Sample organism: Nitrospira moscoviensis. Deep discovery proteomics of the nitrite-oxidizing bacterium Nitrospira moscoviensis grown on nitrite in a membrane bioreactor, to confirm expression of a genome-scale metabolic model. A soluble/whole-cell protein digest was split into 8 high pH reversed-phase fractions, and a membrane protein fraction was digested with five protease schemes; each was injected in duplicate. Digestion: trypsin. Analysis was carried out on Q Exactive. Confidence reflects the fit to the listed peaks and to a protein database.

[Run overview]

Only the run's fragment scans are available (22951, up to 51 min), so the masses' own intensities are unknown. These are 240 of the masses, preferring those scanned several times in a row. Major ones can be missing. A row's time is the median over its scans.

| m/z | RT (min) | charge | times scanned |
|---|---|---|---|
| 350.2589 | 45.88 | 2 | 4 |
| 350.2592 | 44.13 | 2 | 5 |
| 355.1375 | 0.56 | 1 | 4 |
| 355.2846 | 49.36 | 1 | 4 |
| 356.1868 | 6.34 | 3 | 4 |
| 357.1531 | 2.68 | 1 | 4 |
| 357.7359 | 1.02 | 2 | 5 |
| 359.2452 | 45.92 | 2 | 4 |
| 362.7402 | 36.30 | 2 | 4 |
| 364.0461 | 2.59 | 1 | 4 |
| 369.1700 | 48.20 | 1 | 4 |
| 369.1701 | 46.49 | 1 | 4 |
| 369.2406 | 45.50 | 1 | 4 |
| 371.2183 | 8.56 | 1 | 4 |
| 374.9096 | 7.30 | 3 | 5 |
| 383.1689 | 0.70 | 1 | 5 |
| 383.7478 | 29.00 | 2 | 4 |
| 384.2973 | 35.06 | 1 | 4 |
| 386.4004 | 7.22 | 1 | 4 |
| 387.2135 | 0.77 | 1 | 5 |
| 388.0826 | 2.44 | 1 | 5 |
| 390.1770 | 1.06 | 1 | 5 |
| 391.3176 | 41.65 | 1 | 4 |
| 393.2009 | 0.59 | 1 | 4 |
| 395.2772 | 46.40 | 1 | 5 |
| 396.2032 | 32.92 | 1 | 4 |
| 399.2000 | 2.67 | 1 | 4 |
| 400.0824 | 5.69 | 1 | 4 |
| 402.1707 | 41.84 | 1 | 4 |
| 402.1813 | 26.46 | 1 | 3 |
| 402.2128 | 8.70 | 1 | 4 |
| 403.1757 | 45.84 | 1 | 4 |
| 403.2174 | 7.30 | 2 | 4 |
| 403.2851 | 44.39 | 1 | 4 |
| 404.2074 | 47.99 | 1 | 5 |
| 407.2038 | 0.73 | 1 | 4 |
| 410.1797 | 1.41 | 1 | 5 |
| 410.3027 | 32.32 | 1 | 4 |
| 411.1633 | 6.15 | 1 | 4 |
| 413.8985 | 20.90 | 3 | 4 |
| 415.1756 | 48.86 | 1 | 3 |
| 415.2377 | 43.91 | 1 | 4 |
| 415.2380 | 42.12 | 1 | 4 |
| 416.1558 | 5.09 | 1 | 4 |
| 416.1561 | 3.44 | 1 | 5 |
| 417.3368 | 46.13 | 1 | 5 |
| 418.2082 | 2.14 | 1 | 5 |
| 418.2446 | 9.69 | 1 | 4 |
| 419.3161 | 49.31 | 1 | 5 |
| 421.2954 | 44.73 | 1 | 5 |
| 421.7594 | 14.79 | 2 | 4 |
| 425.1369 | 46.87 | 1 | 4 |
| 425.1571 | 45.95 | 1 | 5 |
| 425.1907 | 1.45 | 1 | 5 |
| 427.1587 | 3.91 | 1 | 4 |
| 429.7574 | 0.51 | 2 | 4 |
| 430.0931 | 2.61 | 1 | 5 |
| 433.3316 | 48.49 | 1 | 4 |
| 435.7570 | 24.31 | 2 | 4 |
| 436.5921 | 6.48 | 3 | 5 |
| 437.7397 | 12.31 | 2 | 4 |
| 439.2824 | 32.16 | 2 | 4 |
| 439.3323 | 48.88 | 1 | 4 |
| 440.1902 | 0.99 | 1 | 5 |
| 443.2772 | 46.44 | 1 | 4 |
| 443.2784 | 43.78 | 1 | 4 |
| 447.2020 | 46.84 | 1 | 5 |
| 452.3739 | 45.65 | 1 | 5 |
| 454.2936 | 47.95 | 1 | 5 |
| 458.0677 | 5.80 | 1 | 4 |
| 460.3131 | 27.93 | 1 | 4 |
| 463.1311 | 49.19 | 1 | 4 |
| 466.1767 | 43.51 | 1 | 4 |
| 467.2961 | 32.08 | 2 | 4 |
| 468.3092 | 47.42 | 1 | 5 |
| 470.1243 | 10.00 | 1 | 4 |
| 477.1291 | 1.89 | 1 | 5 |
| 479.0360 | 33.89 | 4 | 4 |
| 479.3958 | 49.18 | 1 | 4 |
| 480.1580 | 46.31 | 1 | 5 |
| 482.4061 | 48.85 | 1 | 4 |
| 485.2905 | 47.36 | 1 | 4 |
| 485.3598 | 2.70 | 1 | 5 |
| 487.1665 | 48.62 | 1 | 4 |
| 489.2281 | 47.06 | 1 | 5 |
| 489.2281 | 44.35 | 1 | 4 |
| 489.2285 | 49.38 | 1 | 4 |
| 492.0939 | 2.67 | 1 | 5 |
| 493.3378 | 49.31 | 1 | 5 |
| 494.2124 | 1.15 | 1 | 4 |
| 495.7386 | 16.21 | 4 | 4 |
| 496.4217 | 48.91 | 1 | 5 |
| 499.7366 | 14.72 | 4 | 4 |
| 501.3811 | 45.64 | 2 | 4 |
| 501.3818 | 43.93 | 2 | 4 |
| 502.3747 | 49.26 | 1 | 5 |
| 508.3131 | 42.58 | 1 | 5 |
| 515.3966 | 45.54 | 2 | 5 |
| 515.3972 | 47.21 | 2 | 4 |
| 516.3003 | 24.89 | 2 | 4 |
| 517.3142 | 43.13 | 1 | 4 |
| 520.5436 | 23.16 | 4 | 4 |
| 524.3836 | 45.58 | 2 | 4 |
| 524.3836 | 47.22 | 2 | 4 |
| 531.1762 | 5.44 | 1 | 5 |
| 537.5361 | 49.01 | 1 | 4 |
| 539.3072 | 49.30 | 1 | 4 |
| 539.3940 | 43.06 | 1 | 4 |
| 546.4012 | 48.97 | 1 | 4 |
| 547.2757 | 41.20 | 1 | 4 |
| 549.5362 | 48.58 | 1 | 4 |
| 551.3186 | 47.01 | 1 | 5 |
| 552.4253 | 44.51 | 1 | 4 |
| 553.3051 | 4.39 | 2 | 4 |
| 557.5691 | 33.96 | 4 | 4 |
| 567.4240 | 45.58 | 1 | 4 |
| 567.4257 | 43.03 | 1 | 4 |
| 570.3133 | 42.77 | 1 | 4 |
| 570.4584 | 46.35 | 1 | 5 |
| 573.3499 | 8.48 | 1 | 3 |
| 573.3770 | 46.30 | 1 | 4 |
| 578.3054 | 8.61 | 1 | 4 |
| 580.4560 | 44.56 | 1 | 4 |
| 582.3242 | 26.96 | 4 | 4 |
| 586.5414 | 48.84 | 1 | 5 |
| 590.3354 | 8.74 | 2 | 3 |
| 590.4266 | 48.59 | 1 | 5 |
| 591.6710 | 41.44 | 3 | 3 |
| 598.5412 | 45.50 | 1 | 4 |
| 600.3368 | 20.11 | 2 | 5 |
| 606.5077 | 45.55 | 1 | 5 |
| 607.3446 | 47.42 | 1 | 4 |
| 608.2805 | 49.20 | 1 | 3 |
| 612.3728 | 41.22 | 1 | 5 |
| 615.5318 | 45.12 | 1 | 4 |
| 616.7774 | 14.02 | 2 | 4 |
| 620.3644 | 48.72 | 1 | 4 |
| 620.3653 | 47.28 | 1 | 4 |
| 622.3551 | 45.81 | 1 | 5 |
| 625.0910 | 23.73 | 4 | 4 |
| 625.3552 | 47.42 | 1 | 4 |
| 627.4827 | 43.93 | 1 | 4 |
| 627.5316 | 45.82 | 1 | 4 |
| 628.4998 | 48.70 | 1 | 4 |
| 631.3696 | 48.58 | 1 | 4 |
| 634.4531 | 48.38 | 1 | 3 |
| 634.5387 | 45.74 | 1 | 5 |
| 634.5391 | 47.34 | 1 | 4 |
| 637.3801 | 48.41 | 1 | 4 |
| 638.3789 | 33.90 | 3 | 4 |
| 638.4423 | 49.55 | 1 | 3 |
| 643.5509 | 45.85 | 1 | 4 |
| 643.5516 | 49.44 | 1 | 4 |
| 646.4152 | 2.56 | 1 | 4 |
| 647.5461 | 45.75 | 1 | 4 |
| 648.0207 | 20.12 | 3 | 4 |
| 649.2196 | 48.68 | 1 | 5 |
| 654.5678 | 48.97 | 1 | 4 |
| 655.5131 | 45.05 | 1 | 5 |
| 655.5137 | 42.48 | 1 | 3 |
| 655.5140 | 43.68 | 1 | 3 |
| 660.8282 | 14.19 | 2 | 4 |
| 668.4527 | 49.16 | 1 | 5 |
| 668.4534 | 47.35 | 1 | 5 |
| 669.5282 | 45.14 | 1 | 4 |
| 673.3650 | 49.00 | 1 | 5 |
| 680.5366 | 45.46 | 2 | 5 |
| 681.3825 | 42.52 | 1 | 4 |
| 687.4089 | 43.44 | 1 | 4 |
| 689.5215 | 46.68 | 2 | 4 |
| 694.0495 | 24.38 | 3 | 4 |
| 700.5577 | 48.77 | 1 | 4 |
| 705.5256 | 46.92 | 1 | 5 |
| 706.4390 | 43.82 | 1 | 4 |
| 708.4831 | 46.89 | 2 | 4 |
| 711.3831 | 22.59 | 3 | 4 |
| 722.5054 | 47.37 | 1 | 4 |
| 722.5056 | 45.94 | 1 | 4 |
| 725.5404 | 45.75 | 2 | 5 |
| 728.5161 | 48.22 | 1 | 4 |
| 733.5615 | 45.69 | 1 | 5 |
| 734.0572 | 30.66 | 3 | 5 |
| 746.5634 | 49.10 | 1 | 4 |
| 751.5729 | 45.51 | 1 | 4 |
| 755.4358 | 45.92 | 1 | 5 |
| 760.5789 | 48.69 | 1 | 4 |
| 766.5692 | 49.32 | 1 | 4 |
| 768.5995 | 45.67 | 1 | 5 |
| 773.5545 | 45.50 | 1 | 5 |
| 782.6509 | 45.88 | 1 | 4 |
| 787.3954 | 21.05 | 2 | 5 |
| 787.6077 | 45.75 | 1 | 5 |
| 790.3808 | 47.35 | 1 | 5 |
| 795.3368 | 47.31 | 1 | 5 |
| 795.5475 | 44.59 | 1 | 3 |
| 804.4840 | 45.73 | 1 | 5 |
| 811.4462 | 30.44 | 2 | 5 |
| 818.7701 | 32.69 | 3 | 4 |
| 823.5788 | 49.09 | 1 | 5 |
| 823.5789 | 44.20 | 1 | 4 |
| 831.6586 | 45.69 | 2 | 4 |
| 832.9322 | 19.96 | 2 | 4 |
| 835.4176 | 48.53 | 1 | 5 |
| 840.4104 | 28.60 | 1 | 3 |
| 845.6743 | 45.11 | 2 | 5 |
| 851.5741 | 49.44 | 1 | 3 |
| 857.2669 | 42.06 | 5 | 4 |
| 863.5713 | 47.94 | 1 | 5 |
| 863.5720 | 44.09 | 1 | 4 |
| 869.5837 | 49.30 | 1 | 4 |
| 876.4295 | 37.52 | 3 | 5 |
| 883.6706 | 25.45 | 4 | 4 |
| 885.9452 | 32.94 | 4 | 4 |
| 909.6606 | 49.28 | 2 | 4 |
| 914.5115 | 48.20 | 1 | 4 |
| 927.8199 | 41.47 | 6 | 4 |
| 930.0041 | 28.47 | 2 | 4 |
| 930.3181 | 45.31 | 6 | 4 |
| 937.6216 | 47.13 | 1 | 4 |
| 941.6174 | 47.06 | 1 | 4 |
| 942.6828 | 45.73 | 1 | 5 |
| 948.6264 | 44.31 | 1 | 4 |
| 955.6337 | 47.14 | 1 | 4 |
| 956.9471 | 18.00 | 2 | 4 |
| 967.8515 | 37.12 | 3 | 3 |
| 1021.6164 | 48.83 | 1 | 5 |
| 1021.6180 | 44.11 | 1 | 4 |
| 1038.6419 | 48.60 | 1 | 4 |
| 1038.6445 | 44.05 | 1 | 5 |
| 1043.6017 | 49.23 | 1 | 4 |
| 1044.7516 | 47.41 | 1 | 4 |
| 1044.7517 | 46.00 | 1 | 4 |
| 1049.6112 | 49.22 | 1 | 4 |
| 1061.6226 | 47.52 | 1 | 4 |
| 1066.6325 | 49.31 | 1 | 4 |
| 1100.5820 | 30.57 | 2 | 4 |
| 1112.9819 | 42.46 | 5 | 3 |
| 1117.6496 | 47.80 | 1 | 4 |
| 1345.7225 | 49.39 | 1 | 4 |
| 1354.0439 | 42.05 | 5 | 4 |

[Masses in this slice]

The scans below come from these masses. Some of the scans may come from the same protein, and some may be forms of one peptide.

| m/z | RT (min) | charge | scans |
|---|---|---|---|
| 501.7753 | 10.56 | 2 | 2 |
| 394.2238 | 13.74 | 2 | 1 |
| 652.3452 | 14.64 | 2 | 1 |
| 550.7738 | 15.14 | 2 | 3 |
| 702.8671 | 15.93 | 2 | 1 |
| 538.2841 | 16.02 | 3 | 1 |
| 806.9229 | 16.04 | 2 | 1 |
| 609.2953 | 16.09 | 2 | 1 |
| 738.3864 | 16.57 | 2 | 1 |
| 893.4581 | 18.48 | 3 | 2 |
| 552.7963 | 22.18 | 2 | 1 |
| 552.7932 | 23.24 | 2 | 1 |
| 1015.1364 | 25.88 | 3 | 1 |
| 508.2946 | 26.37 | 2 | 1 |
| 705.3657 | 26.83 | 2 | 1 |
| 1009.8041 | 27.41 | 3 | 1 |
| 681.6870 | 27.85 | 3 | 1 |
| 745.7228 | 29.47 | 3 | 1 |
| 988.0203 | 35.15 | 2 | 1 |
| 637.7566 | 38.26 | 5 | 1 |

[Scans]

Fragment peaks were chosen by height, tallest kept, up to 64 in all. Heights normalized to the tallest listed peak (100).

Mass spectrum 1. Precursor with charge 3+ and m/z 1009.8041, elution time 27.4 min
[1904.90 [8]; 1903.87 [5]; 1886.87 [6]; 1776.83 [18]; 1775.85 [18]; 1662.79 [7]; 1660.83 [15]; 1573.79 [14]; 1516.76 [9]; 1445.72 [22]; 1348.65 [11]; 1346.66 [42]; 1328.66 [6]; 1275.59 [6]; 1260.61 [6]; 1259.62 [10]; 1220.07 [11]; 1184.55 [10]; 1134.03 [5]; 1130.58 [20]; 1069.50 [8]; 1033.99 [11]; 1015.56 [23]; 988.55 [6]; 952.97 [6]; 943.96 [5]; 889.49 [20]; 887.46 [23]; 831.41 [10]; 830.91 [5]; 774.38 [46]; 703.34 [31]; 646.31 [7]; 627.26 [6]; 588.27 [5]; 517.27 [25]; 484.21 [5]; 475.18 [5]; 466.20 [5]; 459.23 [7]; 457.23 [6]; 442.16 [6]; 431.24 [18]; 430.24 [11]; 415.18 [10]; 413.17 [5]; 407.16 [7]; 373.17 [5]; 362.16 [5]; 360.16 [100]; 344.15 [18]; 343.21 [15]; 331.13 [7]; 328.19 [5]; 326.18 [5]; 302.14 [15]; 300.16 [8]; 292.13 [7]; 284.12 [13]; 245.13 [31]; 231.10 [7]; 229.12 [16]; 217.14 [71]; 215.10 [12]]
Fragment ions: 343.21 (y3 +PAR), 430.24 (y4 +S), 517.27 (y5 +S), 646.31 (y6 +E), 703.34 (y7 +G), 774.38 (y8 +A), 887.46 (y9 +L), 1015.56 (y10 +K), 1130.58 (y11 +D), 1259.62 (y12 +E), 1346.66 (y13 +S), 1445.72 (y14 +V), 1516.76 (y15 +A), 1573.79 (y16 +G), 1660.83 (y17 +S), 830.91 (y17^2), 1775.85 (y18 +D), 1033.99 (y20^2 +YQ), 1069.50 (y21^2 +A), 1134.03 (y22^2 +E), 1184.55 (y23^2 +T), 1220.07 (y24^2 +A), 245.13 (b2 +ML), 360.16 (b3 +D), 459.23 (b4 +V), 588.27 (b5 +E), 326.18 (y3-NH3), 1886.87 (y19-NH3), 1275.59 (y25-H2O^2), 217.14 (a2), 215.10 (int DV), 229.12 (int LD), 231.10 (int TE), 284.12 (int EAT-H2O), 292.13 (int YQ), 300.16 (int VEA), 302.14 (int EAT), 328.19 (int LDV), 331.13 (int QDS), 344.15 (int DVE), 373.17 (int EDK), 407.16 (int YQD), 415.18 (int DVEA), 831.41 (y17^2 M+1)
Possible sequences:
1. MLDVEATEAYQDSGAVSEDKLAGESSPAR isolated at M+1 | very strong

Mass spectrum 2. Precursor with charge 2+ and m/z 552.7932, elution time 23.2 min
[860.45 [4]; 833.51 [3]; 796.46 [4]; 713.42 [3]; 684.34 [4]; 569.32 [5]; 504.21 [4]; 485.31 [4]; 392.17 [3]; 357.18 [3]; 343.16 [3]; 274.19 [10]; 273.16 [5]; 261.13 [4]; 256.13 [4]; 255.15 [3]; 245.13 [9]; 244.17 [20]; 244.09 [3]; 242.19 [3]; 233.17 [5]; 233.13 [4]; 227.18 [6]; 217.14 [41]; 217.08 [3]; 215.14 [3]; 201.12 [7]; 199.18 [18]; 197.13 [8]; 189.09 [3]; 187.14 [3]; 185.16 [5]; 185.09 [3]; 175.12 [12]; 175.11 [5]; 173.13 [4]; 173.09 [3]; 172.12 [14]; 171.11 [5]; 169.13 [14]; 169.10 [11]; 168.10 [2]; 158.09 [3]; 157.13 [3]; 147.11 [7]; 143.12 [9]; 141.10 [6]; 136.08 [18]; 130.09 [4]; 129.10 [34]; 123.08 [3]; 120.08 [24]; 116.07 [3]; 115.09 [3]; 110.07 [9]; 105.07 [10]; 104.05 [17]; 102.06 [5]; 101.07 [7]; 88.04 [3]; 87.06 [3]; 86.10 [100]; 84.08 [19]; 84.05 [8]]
Fragment ions: 147.11 (y1 +K), 244.17 (y2 +P), 485.31 (y4 +QL), 713.42 (y6 +ID), 860.45 (y7 +M(ox)), 245.13 (b2 +MI), 392.17 (b3 +M(ox)), 129.10 (y1-H2O), 130.09 (y1-NH3), 796.46 (y7-CH4SO), 684.34 (b6-CH4SO), 217.14 (a2), 357.18 (int IDQ), 504.21 (int M(ox)IDQ), 84.05 (immonium Q-NH3), 84.08 (immonium K-NH3), 86.10 (immonium L/I), 88.04 (immonium D), 101.07 (immonium Q), 104.05 (immonium M)
Possible sequences:
1. MIM(ox)IDQLPK | strong

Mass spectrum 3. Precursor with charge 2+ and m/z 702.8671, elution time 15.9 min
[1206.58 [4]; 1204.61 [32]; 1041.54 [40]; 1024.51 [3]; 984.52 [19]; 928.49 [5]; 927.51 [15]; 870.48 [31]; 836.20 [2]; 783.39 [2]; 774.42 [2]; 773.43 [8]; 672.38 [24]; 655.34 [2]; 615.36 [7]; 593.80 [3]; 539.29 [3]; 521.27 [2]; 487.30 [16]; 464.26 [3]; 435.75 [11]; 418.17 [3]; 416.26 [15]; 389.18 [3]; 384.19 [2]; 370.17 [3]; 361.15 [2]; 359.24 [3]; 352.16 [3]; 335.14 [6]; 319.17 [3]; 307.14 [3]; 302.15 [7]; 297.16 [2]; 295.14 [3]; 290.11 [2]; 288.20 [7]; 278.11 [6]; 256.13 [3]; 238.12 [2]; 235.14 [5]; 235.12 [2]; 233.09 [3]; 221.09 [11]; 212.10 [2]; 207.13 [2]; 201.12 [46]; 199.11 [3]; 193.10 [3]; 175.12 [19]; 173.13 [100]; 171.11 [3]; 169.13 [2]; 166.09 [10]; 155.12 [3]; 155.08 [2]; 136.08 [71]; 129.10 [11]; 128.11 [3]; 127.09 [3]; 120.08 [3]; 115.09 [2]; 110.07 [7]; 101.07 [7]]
Fragment ions: 175.12 (y1 +R), 288.20 (y2 +L), 359.24 (y3 +A), 416.26 (y4 +G), 487.30 (y5 +A), 615.36 (y6 +Q), 672.38 (y7 +G), 773.43 (y8 +T), 870.48 (y9 +P), 435.75 (y9^2), 927.51 (y10 +G), 464.26 (y10^2), 984.52 (y11 +G), 1041.54 (y12 +G), 521.27 (y12^2), 1204.61 (y13 +Y), 201.12 (b2 +TV), 1024.51 (y12-NH3), 593.80 (y13-H2O^2), 173.13 (a2), 127.09 (int GP-CO), 155.08 (int GP), 171.11 (int PT-CO), 193.10 (int YG-CO), 199.11 (int PT), 212.10 (int GGP), 221.09 (int YG), 238.12 (int GPT-H2O), 256.13 (int GPT), 278.11 (int YGG), 335.14 (int YGGG), 384.19 (int PTGQ), 101.07 (immonium Q), 136.08 (immonium Y)
Possible sequences:
1. TVYGGGPTGQAGALR | very strong

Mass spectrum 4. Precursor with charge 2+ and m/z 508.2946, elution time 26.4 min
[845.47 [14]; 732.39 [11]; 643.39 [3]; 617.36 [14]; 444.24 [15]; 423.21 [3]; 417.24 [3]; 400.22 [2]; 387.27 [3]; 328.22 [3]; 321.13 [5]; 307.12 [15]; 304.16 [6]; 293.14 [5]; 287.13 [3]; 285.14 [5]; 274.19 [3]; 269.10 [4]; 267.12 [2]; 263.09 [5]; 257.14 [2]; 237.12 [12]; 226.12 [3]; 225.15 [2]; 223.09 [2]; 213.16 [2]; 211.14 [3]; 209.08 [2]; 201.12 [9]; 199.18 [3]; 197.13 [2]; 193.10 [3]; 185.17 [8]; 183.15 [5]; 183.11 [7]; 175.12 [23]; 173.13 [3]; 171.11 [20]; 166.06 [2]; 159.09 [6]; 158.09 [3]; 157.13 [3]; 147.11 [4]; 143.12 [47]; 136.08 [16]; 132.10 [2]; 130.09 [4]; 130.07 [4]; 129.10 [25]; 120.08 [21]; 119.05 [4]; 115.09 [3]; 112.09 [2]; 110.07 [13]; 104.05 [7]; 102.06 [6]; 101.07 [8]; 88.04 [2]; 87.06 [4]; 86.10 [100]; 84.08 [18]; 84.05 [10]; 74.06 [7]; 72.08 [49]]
Fragment ions: 175.12 (y1 +R), 304.16 (y2 +E), 417.24 (y3 +L), 617.36 (y5 +SL), 732.39 (y6 +D), 845.47 (y7 +L), 171.11 (b2 +AV), 158.09 (y1-NH3), 287.13 (y2-NH3), 400.22 (y3-NH3), 143.12 (a2), 173.13 (int SL-CO), 183.11 (int SL-H2O), 185.17 (int VL-CO), 201.12 (int SL), 213.16 (int VL), 72.08 (immonium V), 84.05 (immonium E-H2O), 86.10 (immonium L/I), 88.04 (immonium D), 102.06 (immonium E), 112.09 (immonium R-NH3)
Possible sequences:
1. AVLDSLLER | very strong

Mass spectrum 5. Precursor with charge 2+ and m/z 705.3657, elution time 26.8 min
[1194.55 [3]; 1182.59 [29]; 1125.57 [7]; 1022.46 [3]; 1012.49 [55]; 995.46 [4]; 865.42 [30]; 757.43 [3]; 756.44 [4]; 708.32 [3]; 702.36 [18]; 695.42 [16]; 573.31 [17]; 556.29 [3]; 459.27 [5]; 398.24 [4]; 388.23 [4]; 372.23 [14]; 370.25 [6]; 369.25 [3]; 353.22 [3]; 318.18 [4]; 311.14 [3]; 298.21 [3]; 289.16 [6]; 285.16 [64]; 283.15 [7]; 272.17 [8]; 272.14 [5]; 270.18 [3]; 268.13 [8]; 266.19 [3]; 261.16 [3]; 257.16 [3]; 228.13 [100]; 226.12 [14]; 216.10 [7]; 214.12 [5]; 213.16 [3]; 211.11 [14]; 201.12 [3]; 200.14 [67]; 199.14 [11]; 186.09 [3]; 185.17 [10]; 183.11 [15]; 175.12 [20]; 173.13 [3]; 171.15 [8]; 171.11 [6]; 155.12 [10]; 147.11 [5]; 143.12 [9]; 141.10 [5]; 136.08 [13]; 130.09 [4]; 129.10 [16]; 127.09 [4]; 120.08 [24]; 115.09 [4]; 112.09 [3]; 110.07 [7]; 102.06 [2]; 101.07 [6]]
Fragment ions: 175.12 (y1 +R), 289.16 (y2 +N), 388.23 (y3 +V), 459.27 (y4 +A), 573.31 (y5 +N), 702.36 (y6 +E), 865.42 (y7 +Y), 1012.49 (y8 +F), 1125.57 (y9 +I), 1182.59 (y10 +G), 228.13 (b2 +NL), 285.16 (b3 +G), 398.24 (b4 +I), 272.14 (y2-NH3), 556.29 (y5-NH3), 995.46 (y8-NH3), 211.11 (b2-NH3), 268.13 (b3-NH3), 200.14 (a2), 257.16 (a3), 370.25 (a4), 143.12 (int LG-CO), 171.11 (int LG), 186.09 (int NA), 214.12 (int VN), 283.15 (int FY-CO), 311.14 (int FY), 318.18 (int GIF), 102.06 (immonium E), 112.09 (immonium R-NH3), 120.08 (immonium F), 136.08 (immonium Y)
Possible sequences:
1. NLGIFYENAVNR | very strong

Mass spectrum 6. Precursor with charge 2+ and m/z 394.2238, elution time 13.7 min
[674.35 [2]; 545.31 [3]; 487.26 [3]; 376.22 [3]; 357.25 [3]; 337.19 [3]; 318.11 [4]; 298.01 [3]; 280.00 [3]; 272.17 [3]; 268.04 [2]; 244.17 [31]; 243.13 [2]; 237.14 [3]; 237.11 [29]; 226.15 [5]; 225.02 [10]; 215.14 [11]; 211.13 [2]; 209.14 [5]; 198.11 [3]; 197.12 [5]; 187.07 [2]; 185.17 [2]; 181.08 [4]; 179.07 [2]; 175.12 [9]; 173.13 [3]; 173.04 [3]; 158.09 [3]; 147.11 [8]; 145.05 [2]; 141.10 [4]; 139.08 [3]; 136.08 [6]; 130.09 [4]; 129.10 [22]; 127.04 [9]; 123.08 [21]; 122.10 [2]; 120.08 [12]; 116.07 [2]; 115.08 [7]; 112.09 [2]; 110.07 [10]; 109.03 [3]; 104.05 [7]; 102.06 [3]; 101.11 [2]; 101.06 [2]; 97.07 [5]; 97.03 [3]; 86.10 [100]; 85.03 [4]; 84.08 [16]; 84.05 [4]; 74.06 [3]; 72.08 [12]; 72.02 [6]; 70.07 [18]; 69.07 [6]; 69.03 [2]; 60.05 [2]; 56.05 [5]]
Fragment ions: none
Possible sequences: no reliable match

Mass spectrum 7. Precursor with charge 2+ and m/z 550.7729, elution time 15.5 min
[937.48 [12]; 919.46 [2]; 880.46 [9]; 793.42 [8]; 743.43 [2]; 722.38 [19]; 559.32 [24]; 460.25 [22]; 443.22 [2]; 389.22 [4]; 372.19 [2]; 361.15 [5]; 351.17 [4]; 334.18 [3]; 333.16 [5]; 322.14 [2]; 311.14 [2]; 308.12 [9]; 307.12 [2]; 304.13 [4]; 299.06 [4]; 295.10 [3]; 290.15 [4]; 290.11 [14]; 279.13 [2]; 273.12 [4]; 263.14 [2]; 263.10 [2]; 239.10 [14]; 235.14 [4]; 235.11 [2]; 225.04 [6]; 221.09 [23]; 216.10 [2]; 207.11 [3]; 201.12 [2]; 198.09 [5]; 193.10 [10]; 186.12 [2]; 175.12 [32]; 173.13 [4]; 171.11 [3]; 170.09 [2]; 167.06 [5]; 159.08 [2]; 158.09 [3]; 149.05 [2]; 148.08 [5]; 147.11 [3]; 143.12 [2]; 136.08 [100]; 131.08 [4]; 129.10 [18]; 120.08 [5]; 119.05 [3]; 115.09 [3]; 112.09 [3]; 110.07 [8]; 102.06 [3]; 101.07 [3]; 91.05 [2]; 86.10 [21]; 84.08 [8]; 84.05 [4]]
Fragment ions: 175.12 (y1 +R), 290.15 (y2 +D), 389.22 (y3 +V), 460.25 (y4 +A), 559.32 (y5 +V), 722.38 (y6 +Y), 793.42 (y7 +A), 880.46 (y8 +S), 937.48 (y9 +G), 221.09 (b2 +YG), 308.12 (b3 +S), 158.09 (y1-NH3), 273.12 (y2-NH3), 372.19 (y3-NH3), 443.22 (y4-NH3), 290.11 (b3-H2O), 361.15 (b4-H2O), 193.10 (a2), 131.08 (int SA-CO), 143.12 (int VA-CO), 159.08 (int SA), 171.11 (int VA), 198.09 (int GSA-H2O), 207.11 (int AY-CO), 216.10 (int GSA), 235.11 (int AY), 235.14 (int YV-CO), 263.14 (int YV), 304.13 (int SAY-H2O), 322.14 (int SAY), 334.18 (int AYV), 112.09 (immonium R-NH3), 136.08 (immonium Y)
Possible sequences:
1. YGSAYVAVDR | very strong

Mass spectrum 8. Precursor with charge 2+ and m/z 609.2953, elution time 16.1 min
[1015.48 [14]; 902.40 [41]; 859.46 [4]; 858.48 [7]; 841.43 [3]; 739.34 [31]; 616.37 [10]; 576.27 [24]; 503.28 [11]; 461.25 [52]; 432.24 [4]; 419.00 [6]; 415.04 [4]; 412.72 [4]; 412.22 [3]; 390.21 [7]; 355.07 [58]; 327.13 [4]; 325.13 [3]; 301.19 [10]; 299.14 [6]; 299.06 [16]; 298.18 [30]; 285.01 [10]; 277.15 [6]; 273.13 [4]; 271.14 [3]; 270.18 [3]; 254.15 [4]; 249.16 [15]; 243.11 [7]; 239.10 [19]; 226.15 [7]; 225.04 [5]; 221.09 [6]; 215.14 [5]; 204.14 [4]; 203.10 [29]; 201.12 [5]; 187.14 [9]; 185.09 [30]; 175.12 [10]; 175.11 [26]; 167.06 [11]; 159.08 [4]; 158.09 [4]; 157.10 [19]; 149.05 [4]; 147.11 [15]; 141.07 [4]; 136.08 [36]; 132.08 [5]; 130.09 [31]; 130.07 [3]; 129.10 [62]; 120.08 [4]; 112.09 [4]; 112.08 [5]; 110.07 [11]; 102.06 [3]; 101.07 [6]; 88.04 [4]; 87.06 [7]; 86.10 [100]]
Fragment ions: 175.12 (y1 +R), 390.21 (y4 +GTG), 461.25 (y5 +A), 576.27 (y6 +D), 739.34 (y7 +Y), 902.40 (y8 +Y), 1015.48 (y9 +I), 203.10 (b2 +TT), 158.09 (y1-NH3), 185.09 (b2-H2O), 298.18 (b3-H2O), 175.11 (a2), 141.07 (int GT-H2O), 159.08 (int GT), 187.14 (int TI-CO), 215.14 (int TI), 249.16 (int IY-CO), 277.15 (int IY), 299.14 (int YY-CO), 327.13 (int YY), 86.10 (immonium L/I), 88.04 (immonium D), 112.09 (immonium R-NH3), 136.08 (immonium Y)
Possible sequences:
1. TTIYYDAGTGR | very strong

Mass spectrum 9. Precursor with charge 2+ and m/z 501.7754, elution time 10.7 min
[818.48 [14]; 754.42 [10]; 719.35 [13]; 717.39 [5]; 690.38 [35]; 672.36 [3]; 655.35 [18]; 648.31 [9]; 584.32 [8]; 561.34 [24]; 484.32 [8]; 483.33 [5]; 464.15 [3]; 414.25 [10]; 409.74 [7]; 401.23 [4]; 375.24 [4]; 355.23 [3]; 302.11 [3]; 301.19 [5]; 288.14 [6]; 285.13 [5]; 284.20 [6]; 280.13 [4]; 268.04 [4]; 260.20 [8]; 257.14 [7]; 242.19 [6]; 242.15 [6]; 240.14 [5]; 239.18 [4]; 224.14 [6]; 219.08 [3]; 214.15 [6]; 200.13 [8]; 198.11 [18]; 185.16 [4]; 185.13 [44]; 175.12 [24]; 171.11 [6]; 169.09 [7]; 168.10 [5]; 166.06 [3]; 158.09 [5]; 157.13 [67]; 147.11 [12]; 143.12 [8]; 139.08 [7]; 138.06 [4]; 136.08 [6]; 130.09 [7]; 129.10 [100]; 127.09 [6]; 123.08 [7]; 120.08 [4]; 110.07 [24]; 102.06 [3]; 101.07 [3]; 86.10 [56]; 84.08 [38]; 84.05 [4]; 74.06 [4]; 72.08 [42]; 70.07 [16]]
Fragment ions: 175.12 (y1 +R), 414.25 (y4 +PAA), 648.31 (y6 +M(ox)S), 719.35 (y7 +A), 185.13 (b2 +AL), 284.20 (b3 +V), 355.23 (b4 +A), 158.09 (y1-NH3), 584.32 (y6-CH4SO), 655.35 (y7-CH4SO), 754.42 (y8-CH4SO), 157.13 (a2), 240.14 (int PAA), 70.07 (immonium P), 72.08 (immonium V), 86.10 (immonium L/I)
Possible sequences:
1. ALVAM(ox)SPAAR | very strong

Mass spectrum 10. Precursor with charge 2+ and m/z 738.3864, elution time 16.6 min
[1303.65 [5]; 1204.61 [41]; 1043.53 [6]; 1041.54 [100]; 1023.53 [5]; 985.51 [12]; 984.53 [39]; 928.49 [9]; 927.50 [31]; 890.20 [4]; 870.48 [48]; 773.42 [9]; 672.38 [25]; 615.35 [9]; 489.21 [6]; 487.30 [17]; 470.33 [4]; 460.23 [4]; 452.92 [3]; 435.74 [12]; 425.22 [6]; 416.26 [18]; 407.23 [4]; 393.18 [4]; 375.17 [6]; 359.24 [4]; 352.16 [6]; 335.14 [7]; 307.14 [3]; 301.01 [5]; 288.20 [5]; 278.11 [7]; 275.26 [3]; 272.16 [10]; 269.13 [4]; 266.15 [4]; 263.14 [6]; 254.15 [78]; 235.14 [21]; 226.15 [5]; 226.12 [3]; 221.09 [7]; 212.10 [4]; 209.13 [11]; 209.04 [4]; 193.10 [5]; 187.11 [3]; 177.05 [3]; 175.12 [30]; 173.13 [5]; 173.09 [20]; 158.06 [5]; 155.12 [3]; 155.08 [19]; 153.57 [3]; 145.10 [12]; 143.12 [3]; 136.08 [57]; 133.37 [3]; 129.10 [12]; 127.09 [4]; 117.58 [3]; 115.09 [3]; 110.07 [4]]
Compared with scan 3, the neutral mass is about 71.04 Da heavier. The peaks in common include that scan's y7, y8, y9, y9^2, y10, y11, y12 and y13. Shifted by that mass: scan 3's b2 to 272.16 (b3 here).
Fragment ions: 175.12 (y1 +R), 288.20 (y2 +L), 359.24 (y3 +A), 416.26 (y4 +G), 487.30 (y5 +A), 672.38 (y7 +GQ), 773.42 (y8 +T), 870.48 (y9 +P), 435.74 (y9^2), 927.50 (y10 +G), 984.53 (y11 +G), 1041.54 (y12 +G), 1204.61 (y13 +Y), 173.09 (b2 +AT), 272.16 (b3 +V), 1023.53 (y12-H2O), 155.08 (b2-H2O), 254.15 (b3-H2O), 145.10 (a2), 193.10 (int YG-CO), 212.10 (int GGP), 221.09 (int YG), 235.14 (int VY-CO), 263.14 (int VY), 269.13 (int GGGP), 278.11 (int YGG), 335.14 (int YGGG), 136.08 (immonium Y)
Possible sequences:
1. ATVYGGGPTGQAGALR | very strong

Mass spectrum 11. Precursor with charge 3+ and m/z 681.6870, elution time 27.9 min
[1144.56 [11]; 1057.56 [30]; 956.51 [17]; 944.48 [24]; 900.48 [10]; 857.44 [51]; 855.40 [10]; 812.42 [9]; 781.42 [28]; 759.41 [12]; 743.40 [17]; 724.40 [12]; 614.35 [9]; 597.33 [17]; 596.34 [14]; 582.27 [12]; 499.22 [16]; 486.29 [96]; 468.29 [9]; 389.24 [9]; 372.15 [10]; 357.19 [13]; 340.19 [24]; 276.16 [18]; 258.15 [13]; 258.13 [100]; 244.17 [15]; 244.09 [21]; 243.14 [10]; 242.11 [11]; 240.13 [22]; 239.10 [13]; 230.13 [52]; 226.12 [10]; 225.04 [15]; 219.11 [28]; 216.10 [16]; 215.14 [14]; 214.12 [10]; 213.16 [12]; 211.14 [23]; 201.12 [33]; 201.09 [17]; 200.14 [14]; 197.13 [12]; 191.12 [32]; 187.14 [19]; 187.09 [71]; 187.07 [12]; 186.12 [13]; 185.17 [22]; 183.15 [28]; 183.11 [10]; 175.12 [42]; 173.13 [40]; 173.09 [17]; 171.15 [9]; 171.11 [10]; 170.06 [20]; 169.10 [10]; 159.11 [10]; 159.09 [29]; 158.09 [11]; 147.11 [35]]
Fragment ions: 147.11 (y1 +K), 276.16 (y2 +E), 389.24 (y3 +L), 486.29 (y4 +P), 614.35 (y5 +Q), 743.40 (y6 +E), 857.44 (y7 +N), 956.51 (y8 +V), 1057.56 (y9 +T), 258.13 (b2 +AW), 357.19 (b3 +V), 258.15 (y2-H2O), 468.29 (y4-H2O), 596.34 (y5-H2O), 597.33 (y5-NH3), 855.40 (b9-H2O), 230.13 (a2), 340.19 (int PLE), 372.15 (int NEQ), 159.09 (immonium W)
Possible sequences:
1. AWVTGTAGEITVNEQPLEK | very strong

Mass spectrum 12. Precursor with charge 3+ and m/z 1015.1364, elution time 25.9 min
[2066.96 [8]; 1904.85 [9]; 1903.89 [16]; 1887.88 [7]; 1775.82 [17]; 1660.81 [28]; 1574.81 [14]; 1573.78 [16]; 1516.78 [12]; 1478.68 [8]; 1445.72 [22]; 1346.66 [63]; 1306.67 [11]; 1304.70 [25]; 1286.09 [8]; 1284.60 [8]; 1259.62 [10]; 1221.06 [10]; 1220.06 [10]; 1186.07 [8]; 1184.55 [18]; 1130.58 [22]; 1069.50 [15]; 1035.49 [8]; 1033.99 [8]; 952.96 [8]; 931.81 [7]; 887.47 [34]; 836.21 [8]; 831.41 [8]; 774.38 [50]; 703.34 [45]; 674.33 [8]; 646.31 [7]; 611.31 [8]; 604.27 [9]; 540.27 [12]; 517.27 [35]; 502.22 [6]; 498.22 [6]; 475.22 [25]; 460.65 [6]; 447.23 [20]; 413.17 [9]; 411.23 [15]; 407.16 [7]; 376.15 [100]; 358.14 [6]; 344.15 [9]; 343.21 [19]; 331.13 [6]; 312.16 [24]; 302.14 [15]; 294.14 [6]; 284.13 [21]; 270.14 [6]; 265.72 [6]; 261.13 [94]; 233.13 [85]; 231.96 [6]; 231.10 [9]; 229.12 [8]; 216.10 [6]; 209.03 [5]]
Fragment ions: 343.21 (y3 +PAR), 517.27 (y5 +SS), 646.31 (y6 +E), 703.34 (y7 +G), 774.38 (y8 +A), 887.47 (y9 +L), 1130.58 (y11 +DK), 1259.62 (y12 +E), 1346.66 (y13 +S), 1445.72 (y14 +V), 1516.78 (y15 +A), 1573.78 (y16 +G), 1660.81 (y17 +S), 1775.82 (y18 +D), 1903.89 (y19 +Q), 2066.96 (y20 +Y), 1033.99 (y20^2), 1069.50 (y21^2 +A), 1184.55 (y23^2 +TE), 1220.06 (y24^2 +A), 1284.60 (y25^2 +E), 261.13 (b2 +M(ox)L), 376.15 (b3 +D), 475.22 (b4 +V), 604.27 (b5 +E), 312.16 (b3-CH4SO), 358.14 (b3-H2O), 411.23 (b4-CH4SO), 540.27 (b5-CH4SO), 611.31 (b6-CH4SO), 233.13 (a2), 447.23 (a4), 216.10 (int SGA), 229.12 (int LD), 231.10 (int TE), 284.13 (int EAT-H2O), 302.14 (int EAT), 331.13 (int QDS), 344.15 (int DVE), 407.16 (int YQD)
Possible sequences:
1. M(ox)LDVEATEAYQDSGAVSEDKLAGESSPAR isolated at M+1 | very strong

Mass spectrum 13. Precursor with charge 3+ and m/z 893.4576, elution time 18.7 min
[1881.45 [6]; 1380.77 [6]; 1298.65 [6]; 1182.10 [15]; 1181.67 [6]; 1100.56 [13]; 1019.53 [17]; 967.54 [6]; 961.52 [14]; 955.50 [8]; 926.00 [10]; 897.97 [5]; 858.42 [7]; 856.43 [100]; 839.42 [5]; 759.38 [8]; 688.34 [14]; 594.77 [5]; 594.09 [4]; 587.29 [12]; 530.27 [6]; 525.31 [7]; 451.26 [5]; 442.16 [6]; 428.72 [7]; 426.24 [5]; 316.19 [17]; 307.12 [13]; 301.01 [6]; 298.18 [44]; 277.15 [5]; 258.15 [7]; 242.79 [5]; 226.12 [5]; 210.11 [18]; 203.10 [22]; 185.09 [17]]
Fragment ions: 530.27 (y6), 587.29 (y7 +G), 688.34 (y8 +T), 759.38 (y9 +A), 856.43 (y10 +P), 428.72 (y10^2), 955.50 (y11 +V), 926.00 (y20^2), 961.52 (y21^2 +A), 1100.56 (y23^2 +YD), 1182.10 (y24^2 +Y), 203.10 (b2 +TT), 316.19 (b3 +I), 1298.65 (b12), 185.09 (b2-H2O), 298.18 (b3-H2O), 258.15 (int KE), 442.16 (int YYD), 525.31 (int PAKEV)
Possible sequences:
1. TTIYYDAGTGRVPAKEVPATGPSGGGR | strong

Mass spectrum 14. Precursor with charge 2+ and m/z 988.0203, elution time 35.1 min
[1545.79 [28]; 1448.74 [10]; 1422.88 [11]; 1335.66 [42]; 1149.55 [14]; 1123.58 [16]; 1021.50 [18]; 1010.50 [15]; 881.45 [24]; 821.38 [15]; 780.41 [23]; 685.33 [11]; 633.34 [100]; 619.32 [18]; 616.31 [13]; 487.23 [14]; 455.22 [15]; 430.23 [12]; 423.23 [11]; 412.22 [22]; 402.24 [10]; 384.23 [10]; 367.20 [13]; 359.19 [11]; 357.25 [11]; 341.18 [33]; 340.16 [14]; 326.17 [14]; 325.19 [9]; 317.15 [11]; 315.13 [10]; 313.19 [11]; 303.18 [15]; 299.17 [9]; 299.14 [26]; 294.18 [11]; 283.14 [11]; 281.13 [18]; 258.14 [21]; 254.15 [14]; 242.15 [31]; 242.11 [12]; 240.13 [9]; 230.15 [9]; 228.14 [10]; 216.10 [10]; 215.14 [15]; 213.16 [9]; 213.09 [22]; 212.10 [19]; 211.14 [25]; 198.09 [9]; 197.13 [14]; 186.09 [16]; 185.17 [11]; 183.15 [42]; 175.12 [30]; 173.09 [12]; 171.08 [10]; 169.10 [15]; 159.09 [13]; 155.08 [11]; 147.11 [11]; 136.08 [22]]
Fragment ions: 147.11 (y1 +K), 294.18 (y2 +F), 633.34 (y5 +PNQ), 780.41 (y6 +F), 881.45 (y7 +T), 1010.50 (y8 +E), 1123.58 (y9 +I), 1335.66 (y11 +PD), 1448.74 (y12 +L), 1545.79 (y13 +P), 258.14 (b3 +SGI), 359.19 (b4 +T), 430.23 (b5 +A), 616.31 (y5-NH3), 240.13 (b3-H2O), 341.18 (b4-H2O), 412.22 (b5-H2O), 230.15 (a3), 402.24 (a5), 326.17 (int LPD), 340.16 (int PNQ), 455.22 (int PDIE), 487.23 (int FPNQ)
Possible sequences:
1. SGITAPLPDIETFPNQFK | very strong

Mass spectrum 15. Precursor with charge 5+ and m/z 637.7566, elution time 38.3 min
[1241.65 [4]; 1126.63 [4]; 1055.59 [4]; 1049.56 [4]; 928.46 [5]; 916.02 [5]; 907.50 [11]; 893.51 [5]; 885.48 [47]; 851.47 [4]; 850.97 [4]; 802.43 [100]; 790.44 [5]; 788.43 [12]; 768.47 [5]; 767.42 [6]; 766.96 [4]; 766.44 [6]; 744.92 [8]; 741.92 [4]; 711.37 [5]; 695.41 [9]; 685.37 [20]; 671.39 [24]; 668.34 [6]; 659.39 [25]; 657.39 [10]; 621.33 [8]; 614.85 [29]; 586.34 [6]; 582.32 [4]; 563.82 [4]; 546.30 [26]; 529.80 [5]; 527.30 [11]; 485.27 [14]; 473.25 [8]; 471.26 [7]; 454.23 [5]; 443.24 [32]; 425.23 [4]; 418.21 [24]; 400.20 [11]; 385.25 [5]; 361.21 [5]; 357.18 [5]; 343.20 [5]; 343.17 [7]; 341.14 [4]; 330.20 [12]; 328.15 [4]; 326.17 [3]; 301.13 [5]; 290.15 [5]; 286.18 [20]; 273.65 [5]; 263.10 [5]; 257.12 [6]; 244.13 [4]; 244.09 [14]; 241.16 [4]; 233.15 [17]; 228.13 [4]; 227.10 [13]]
Fragment ions: none
Possible sequences: no reliable match

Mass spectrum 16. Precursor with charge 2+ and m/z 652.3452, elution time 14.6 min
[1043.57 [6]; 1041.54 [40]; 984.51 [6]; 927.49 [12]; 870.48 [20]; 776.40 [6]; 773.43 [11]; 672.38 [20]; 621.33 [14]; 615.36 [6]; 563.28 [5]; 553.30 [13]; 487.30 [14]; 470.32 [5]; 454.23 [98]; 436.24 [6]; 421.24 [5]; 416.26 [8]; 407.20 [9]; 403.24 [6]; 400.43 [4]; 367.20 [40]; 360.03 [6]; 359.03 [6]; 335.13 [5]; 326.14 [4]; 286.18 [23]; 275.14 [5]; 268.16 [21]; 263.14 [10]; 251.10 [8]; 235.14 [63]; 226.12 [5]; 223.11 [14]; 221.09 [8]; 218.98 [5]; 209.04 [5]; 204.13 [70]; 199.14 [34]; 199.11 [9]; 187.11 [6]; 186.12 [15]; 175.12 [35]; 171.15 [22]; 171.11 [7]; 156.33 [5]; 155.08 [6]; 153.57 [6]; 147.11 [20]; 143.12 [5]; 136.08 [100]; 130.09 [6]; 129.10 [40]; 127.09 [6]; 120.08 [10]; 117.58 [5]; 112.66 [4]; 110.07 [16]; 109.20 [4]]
Compared with scan 3, this peptide measures about 101.04 Da lighter. Shared peaks include scan 3's y4, y5, y6, y7, y8, y9, y11 and y12.
Fragment ions: 175.12 (y1 +R), 416.26 (y4 +GAL), 487.30 (y5 +A), 615.36 (y6 +Q), 672.38 (y7 +G), 773.43 (y8 +T), 870.48 (y9 +P), 984.51 (y11 +GG), 1041.54 (y12 +G), 263.14 (b2 +VY), 235.14 (a2), 335.13 (int YGGG), 136.08 (immonium Y)
Possible sequences:
1. VYGGGPTGQAGALR | very strong

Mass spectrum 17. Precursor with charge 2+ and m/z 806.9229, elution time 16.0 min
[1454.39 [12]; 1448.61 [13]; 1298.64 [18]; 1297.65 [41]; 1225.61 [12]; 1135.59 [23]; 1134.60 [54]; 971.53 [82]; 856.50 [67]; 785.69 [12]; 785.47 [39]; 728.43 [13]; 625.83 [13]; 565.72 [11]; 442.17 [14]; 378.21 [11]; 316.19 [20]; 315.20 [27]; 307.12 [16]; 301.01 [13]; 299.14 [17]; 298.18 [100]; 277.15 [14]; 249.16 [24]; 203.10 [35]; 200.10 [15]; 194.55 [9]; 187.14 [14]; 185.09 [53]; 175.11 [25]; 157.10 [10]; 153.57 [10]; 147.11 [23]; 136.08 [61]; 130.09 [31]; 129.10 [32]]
Relative to scan 8, the neutral mass is about 395.26 Da heavier. The peaks in common include that scan's b2. Moved by the same mass: scan 8's y4 to 785.47 (y8 here), y5 to 856.50 (y9 here), y6 to 971.53 (y10 here), y7 to 1134.60 (y11 here), y8 to 1297.65 (y12 here).
Fragment ions: 147.11 (y1 +K), 315.20 (y3 +PA), 728.43 (y7), 785.47 (y8 +G), 856.50 (y9 +A), 971.53 (y10 +D), 1134.60 (y11 +Y), 1297.65 (y12 +Y), 203.10 (b2 +TT), 316.19 (b3 +I), 1298.64 (b12), 129.10 (y1-H2O), 130.09 (y1-NH3), 185.09 (b2-H2O), 298.18 (b3-H2O), 175.11 (a2), 249.16 (int IY-CO), 277.15 (int IY), 378.21 (int TIY), 136.08 (immonium Y)
Possible sequences:
1. TTIYYDAGTGRVPAK | very strong

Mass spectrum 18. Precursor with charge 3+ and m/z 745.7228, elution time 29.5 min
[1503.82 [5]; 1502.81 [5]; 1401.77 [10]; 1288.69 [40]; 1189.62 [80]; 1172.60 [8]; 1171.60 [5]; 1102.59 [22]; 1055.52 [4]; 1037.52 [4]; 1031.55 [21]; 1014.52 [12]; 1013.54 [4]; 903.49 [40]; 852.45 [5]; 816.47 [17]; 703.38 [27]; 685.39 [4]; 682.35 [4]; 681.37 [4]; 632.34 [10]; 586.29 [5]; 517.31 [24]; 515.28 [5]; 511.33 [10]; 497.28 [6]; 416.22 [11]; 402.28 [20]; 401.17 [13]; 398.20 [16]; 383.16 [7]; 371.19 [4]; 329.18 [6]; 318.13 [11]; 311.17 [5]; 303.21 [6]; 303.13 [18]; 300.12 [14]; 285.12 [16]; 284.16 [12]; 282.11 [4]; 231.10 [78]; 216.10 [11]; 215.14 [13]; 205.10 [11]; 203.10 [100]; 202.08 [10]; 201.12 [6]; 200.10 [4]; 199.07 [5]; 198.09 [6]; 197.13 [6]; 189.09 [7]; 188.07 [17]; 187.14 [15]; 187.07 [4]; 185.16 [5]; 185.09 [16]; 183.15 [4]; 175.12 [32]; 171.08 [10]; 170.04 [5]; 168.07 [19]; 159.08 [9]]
Fragment ions: 175.12 (y1 +R), 303.21 (y2 +K), 402.28 (y3 +V), 517.31 (y4 +D), 632.34 (y5 +D), 703.38 (y6 +A), 903.49 (y8 +SL), 1031.55 (y9 +Q), 1102.59 (y10 +A), 1189.62 (y11 +S), 1288.69 (y12 +V), 1401.77 (y13 +L), 1502.81 (y14 +T), 852.45 (y16^2 +SN), 231.10 (b2 +TE), 318.13 (b3 +S), 1013.54 (y9-H2O), 1014.52 (y9-NH3), 1171.60 (y11-H2O), 300.12 (b3-H2O), 401.17 (b4-H2O), 203.10 (a2), 159.08 (int SA), 171.08 (int ST-H2O), 187.07 (int AD), 187.14 (int TL-CO), 189.09 (int ST), 197.13 (int TL-H2O), 198.09 (int NT-H2O), 200.10 (int AQ), 201.12 (int LS), 202.08 (int SN), 215.14 (int TL), 216.10 (int NT), 285.12 (int SNT-H2O), 303.13 (int SNT), 311.17 (int NTL-H2O), 329.18 (int NTL), 416.22 (int TLSN), 1503.82 (y14 M+1)
Possible sequences:
1. TESTLSNTLVSAQSLADDVKR | very strong

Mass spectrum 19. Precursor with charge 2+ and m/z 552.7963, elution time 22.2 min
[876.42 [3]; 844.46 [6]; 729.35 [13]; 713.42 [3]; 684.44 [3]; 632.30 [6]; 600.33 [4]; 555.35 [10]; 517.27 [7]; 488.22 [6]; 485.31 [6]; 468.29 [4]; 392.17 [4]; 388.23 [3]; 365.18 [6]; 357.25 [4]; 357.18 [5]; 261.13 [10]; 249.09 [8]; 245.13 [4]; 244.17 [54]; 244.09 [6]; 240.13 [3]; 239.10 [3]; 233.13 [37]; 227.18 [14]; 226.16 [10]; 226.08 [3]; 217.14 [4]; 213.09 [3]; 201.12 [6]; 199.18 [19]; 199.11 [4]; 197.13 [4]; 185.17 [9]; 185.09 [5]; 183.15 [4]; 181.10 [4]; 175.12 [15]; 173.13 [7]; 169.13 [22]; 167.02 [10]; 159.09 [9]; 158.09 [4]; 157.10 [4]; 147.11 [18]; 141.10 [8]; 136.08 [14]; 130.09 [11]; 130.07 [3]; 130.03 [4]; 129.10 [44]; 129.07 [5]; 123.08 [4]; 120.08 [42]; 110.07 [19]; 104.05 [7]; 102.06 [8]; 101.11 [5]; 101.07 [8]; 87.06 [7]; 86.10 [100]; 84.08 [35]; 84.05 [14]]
The same precursor as scan 2. A modification may sit on another residue here, which would move the fragments between the two sites. The peaks in common include scan 2's b3, y1, y2, y4 and y6.
Fragment ions: 147.11 (y1 +K), 244.17 (y2 +P), 357.25 (y3 +L), 485.31 (y4 +Q), 600.33 (y5 +D), 713.42 (y6 +I), 844.46 (y7 +M), 261.13 (b2 +M(ox)I), 392.17 (b3 +M), 129.10 (y1-H2O), 130.09 (y1-NH3), 226.16 (y2-H2O), 468.29 (y4-NH3), 197.13 (b2-CH4SO), 233.13 (a2), 357.18 (int IDQ), 488.22 (int MIDQ), 84.05 (immonium Q-NH3), 84.08 (immonium K-NH3), 86.10 (immonium L/I), 101.07 (immonium Q), 101.11 (immonium K), 104.05 (immonium M)
Possible sequences:
1. M(ox)IMIDQLPK | strong

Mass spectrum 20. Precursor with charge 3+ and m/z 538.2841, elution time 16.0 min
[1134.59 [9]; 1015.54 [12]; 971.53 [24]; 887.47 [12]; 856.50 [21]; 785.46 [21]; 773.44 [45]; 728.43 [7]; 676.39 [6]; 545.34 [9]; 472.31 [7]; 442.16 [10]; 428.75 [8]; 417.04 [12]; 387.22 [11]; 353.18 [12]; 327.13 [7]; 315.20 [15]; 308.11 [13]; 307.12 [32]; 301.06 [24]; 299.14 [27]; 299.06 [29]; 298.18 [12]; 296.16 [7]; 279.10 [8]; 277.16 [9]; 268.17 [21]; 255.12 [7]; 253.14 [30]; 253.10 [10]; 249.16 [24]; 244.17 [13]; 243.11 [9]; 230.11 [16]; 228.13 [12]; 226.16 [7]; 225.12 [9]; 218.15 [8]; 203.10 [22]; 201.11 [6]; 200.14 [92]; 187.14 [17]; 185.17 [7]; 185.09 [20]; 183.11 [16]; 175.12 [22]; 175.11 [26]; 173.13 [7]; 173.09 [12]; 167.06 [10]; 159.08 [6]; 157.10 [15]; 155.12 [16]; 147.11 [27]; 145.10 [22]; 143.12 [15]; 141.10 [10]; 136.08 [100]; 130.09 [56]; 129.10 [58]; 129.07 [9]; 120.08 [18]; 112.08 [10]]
The same neutral mass as scan 17, at another charge and at about the same time. The peaks in common include that scan's b2, y1, y3, y8, y9, y10 and y11.
Fragment ions: 147.11 (y1 +K), 218.15 (y2 +A), 315.20 (y3 +P), 785.46 (y8), 856.50 (y9 +A), 428.75 (y9^2), 971.53 (y10 +D), 1134.59 (y11 +Y), 203.10 (b2 +TT), 129.10 (y1-H2O), 130.09 (y1-NH3), 200.14 (y2-H2O), 185.09 (b2-H2O), 298.18 (b3-H2O), 175.11 (a2), 230.11 (int AGT), 268.17 (int VPA), 442.16 (int YYD), 136.08 (immonium Y)
Possible sequences:
1. TTIYYDAGTGRVPAK | very strong

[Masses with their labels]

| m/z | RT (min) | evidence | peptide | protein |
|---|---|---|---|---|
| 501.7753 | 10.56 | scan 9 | ALVAM(ox)SPAAR | rpsI |
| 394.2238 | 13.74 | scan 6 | not assigned | - |
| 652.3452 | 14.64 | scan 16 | VYGGGPTGQAGALR | rpsI |
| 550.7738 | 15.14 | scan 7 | YGSAYVAVDR | forE |
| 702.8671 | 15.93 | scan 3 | TVYGGGPTGQAGALR | rpsI |
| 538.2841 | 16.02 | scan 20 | TTIYYDAGTGRVPAK | Uncharacterized protein (A0A0K2GI88) |
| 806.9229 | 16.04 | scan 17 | TTIYYDAGTGRVPAK | Uncharacterized protein (A0A0K2GI88) |
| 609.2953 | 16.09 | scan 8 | TTIYYDAGTGR | Uncharacterized protein (A0A0K2GI88) |
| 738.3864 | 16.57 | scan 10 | ATVYGGGPTGQAGALR | rpsI |
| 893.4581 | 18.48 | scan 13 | TTIYYDAGTGRVPAKEVPATGPSGGGR | Uncharacterized protein (A0A0K2GI88) |
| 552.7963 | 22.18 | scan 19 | M(ox)IMIDQLPK | forE |
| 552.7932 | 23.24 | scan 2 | MIM(ox)IDQLPK | forE |
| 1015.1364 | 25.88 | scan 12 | M(ox)LDVEATEAYQDSGAVSEDKLAGESSPAR isolated at M+1 | Putative Cell division protein DivIVA (A0A0K2G888) |
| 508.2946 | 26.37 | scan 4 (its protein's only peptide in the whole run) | AVLDSLLER | Putative Uncharacterized ABC-type transport system, permease component YbbP (A0A0K2G6V5) (rests on one peptide) |
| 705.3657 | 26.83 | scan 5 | NLGIFYENAVNR | queF |
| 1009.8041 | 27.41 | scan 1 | MLDVEATEAYQDSGAVSEDKLAGESSPAR isolated at M+1 | Putative Cell division protein DivIVA (A0A0K2G888) |
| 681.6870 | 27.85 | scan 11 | AWVTGTAGEITVNEQPLEK | rpsI |
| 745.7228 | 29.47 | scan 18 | TESTLSNTLVSAQSLADDVKR | Putative Cell division protein DivIVA (A0A0K2G888) |
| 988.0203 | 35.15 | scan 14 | SGITAPLPDIETFPNQFK | queF |
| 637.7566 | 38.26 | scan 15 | not assigned | - |

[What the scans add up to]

- Scans 1, 12 and 18: 2 peptides of Putative Cell division protein DivIVA (NITMOv2_0633, A0A0K2G888). These scans cover residues 67-87 and 146-174 of its 174 residues.
- Scans 2, 7 and 19: 2 peptides of 2-oxoglutarate:ferredoxin oxidoreductase, epsilon subunit (forE, A0A0K2G817). These scans cover residues 44-53 and 75-83 of its 107 residues.
- Scans 3, 9, 10, 11 and 16: 5 peptides of Small ribosomal subunit protein uS9 (rpsI, A0A0K2GB35). These scans cover residues 19-37, 65-80 and 86-95 of its 130 residues.
- Scans 5 and 14: 2 peptides of NADPH-dependent 7-cyano-7-deazaguanine reductase (queF, A0A0K2G922). These scans cover residues 24-41 and 92-103 of its 138 residues.
- Scans 8, 13, 17 and 20: 3 peptides of Uncharacterized protein (NITMOv2_4307, A0A0K2GI88). These scans cover residues 106-132 of its 167 residues.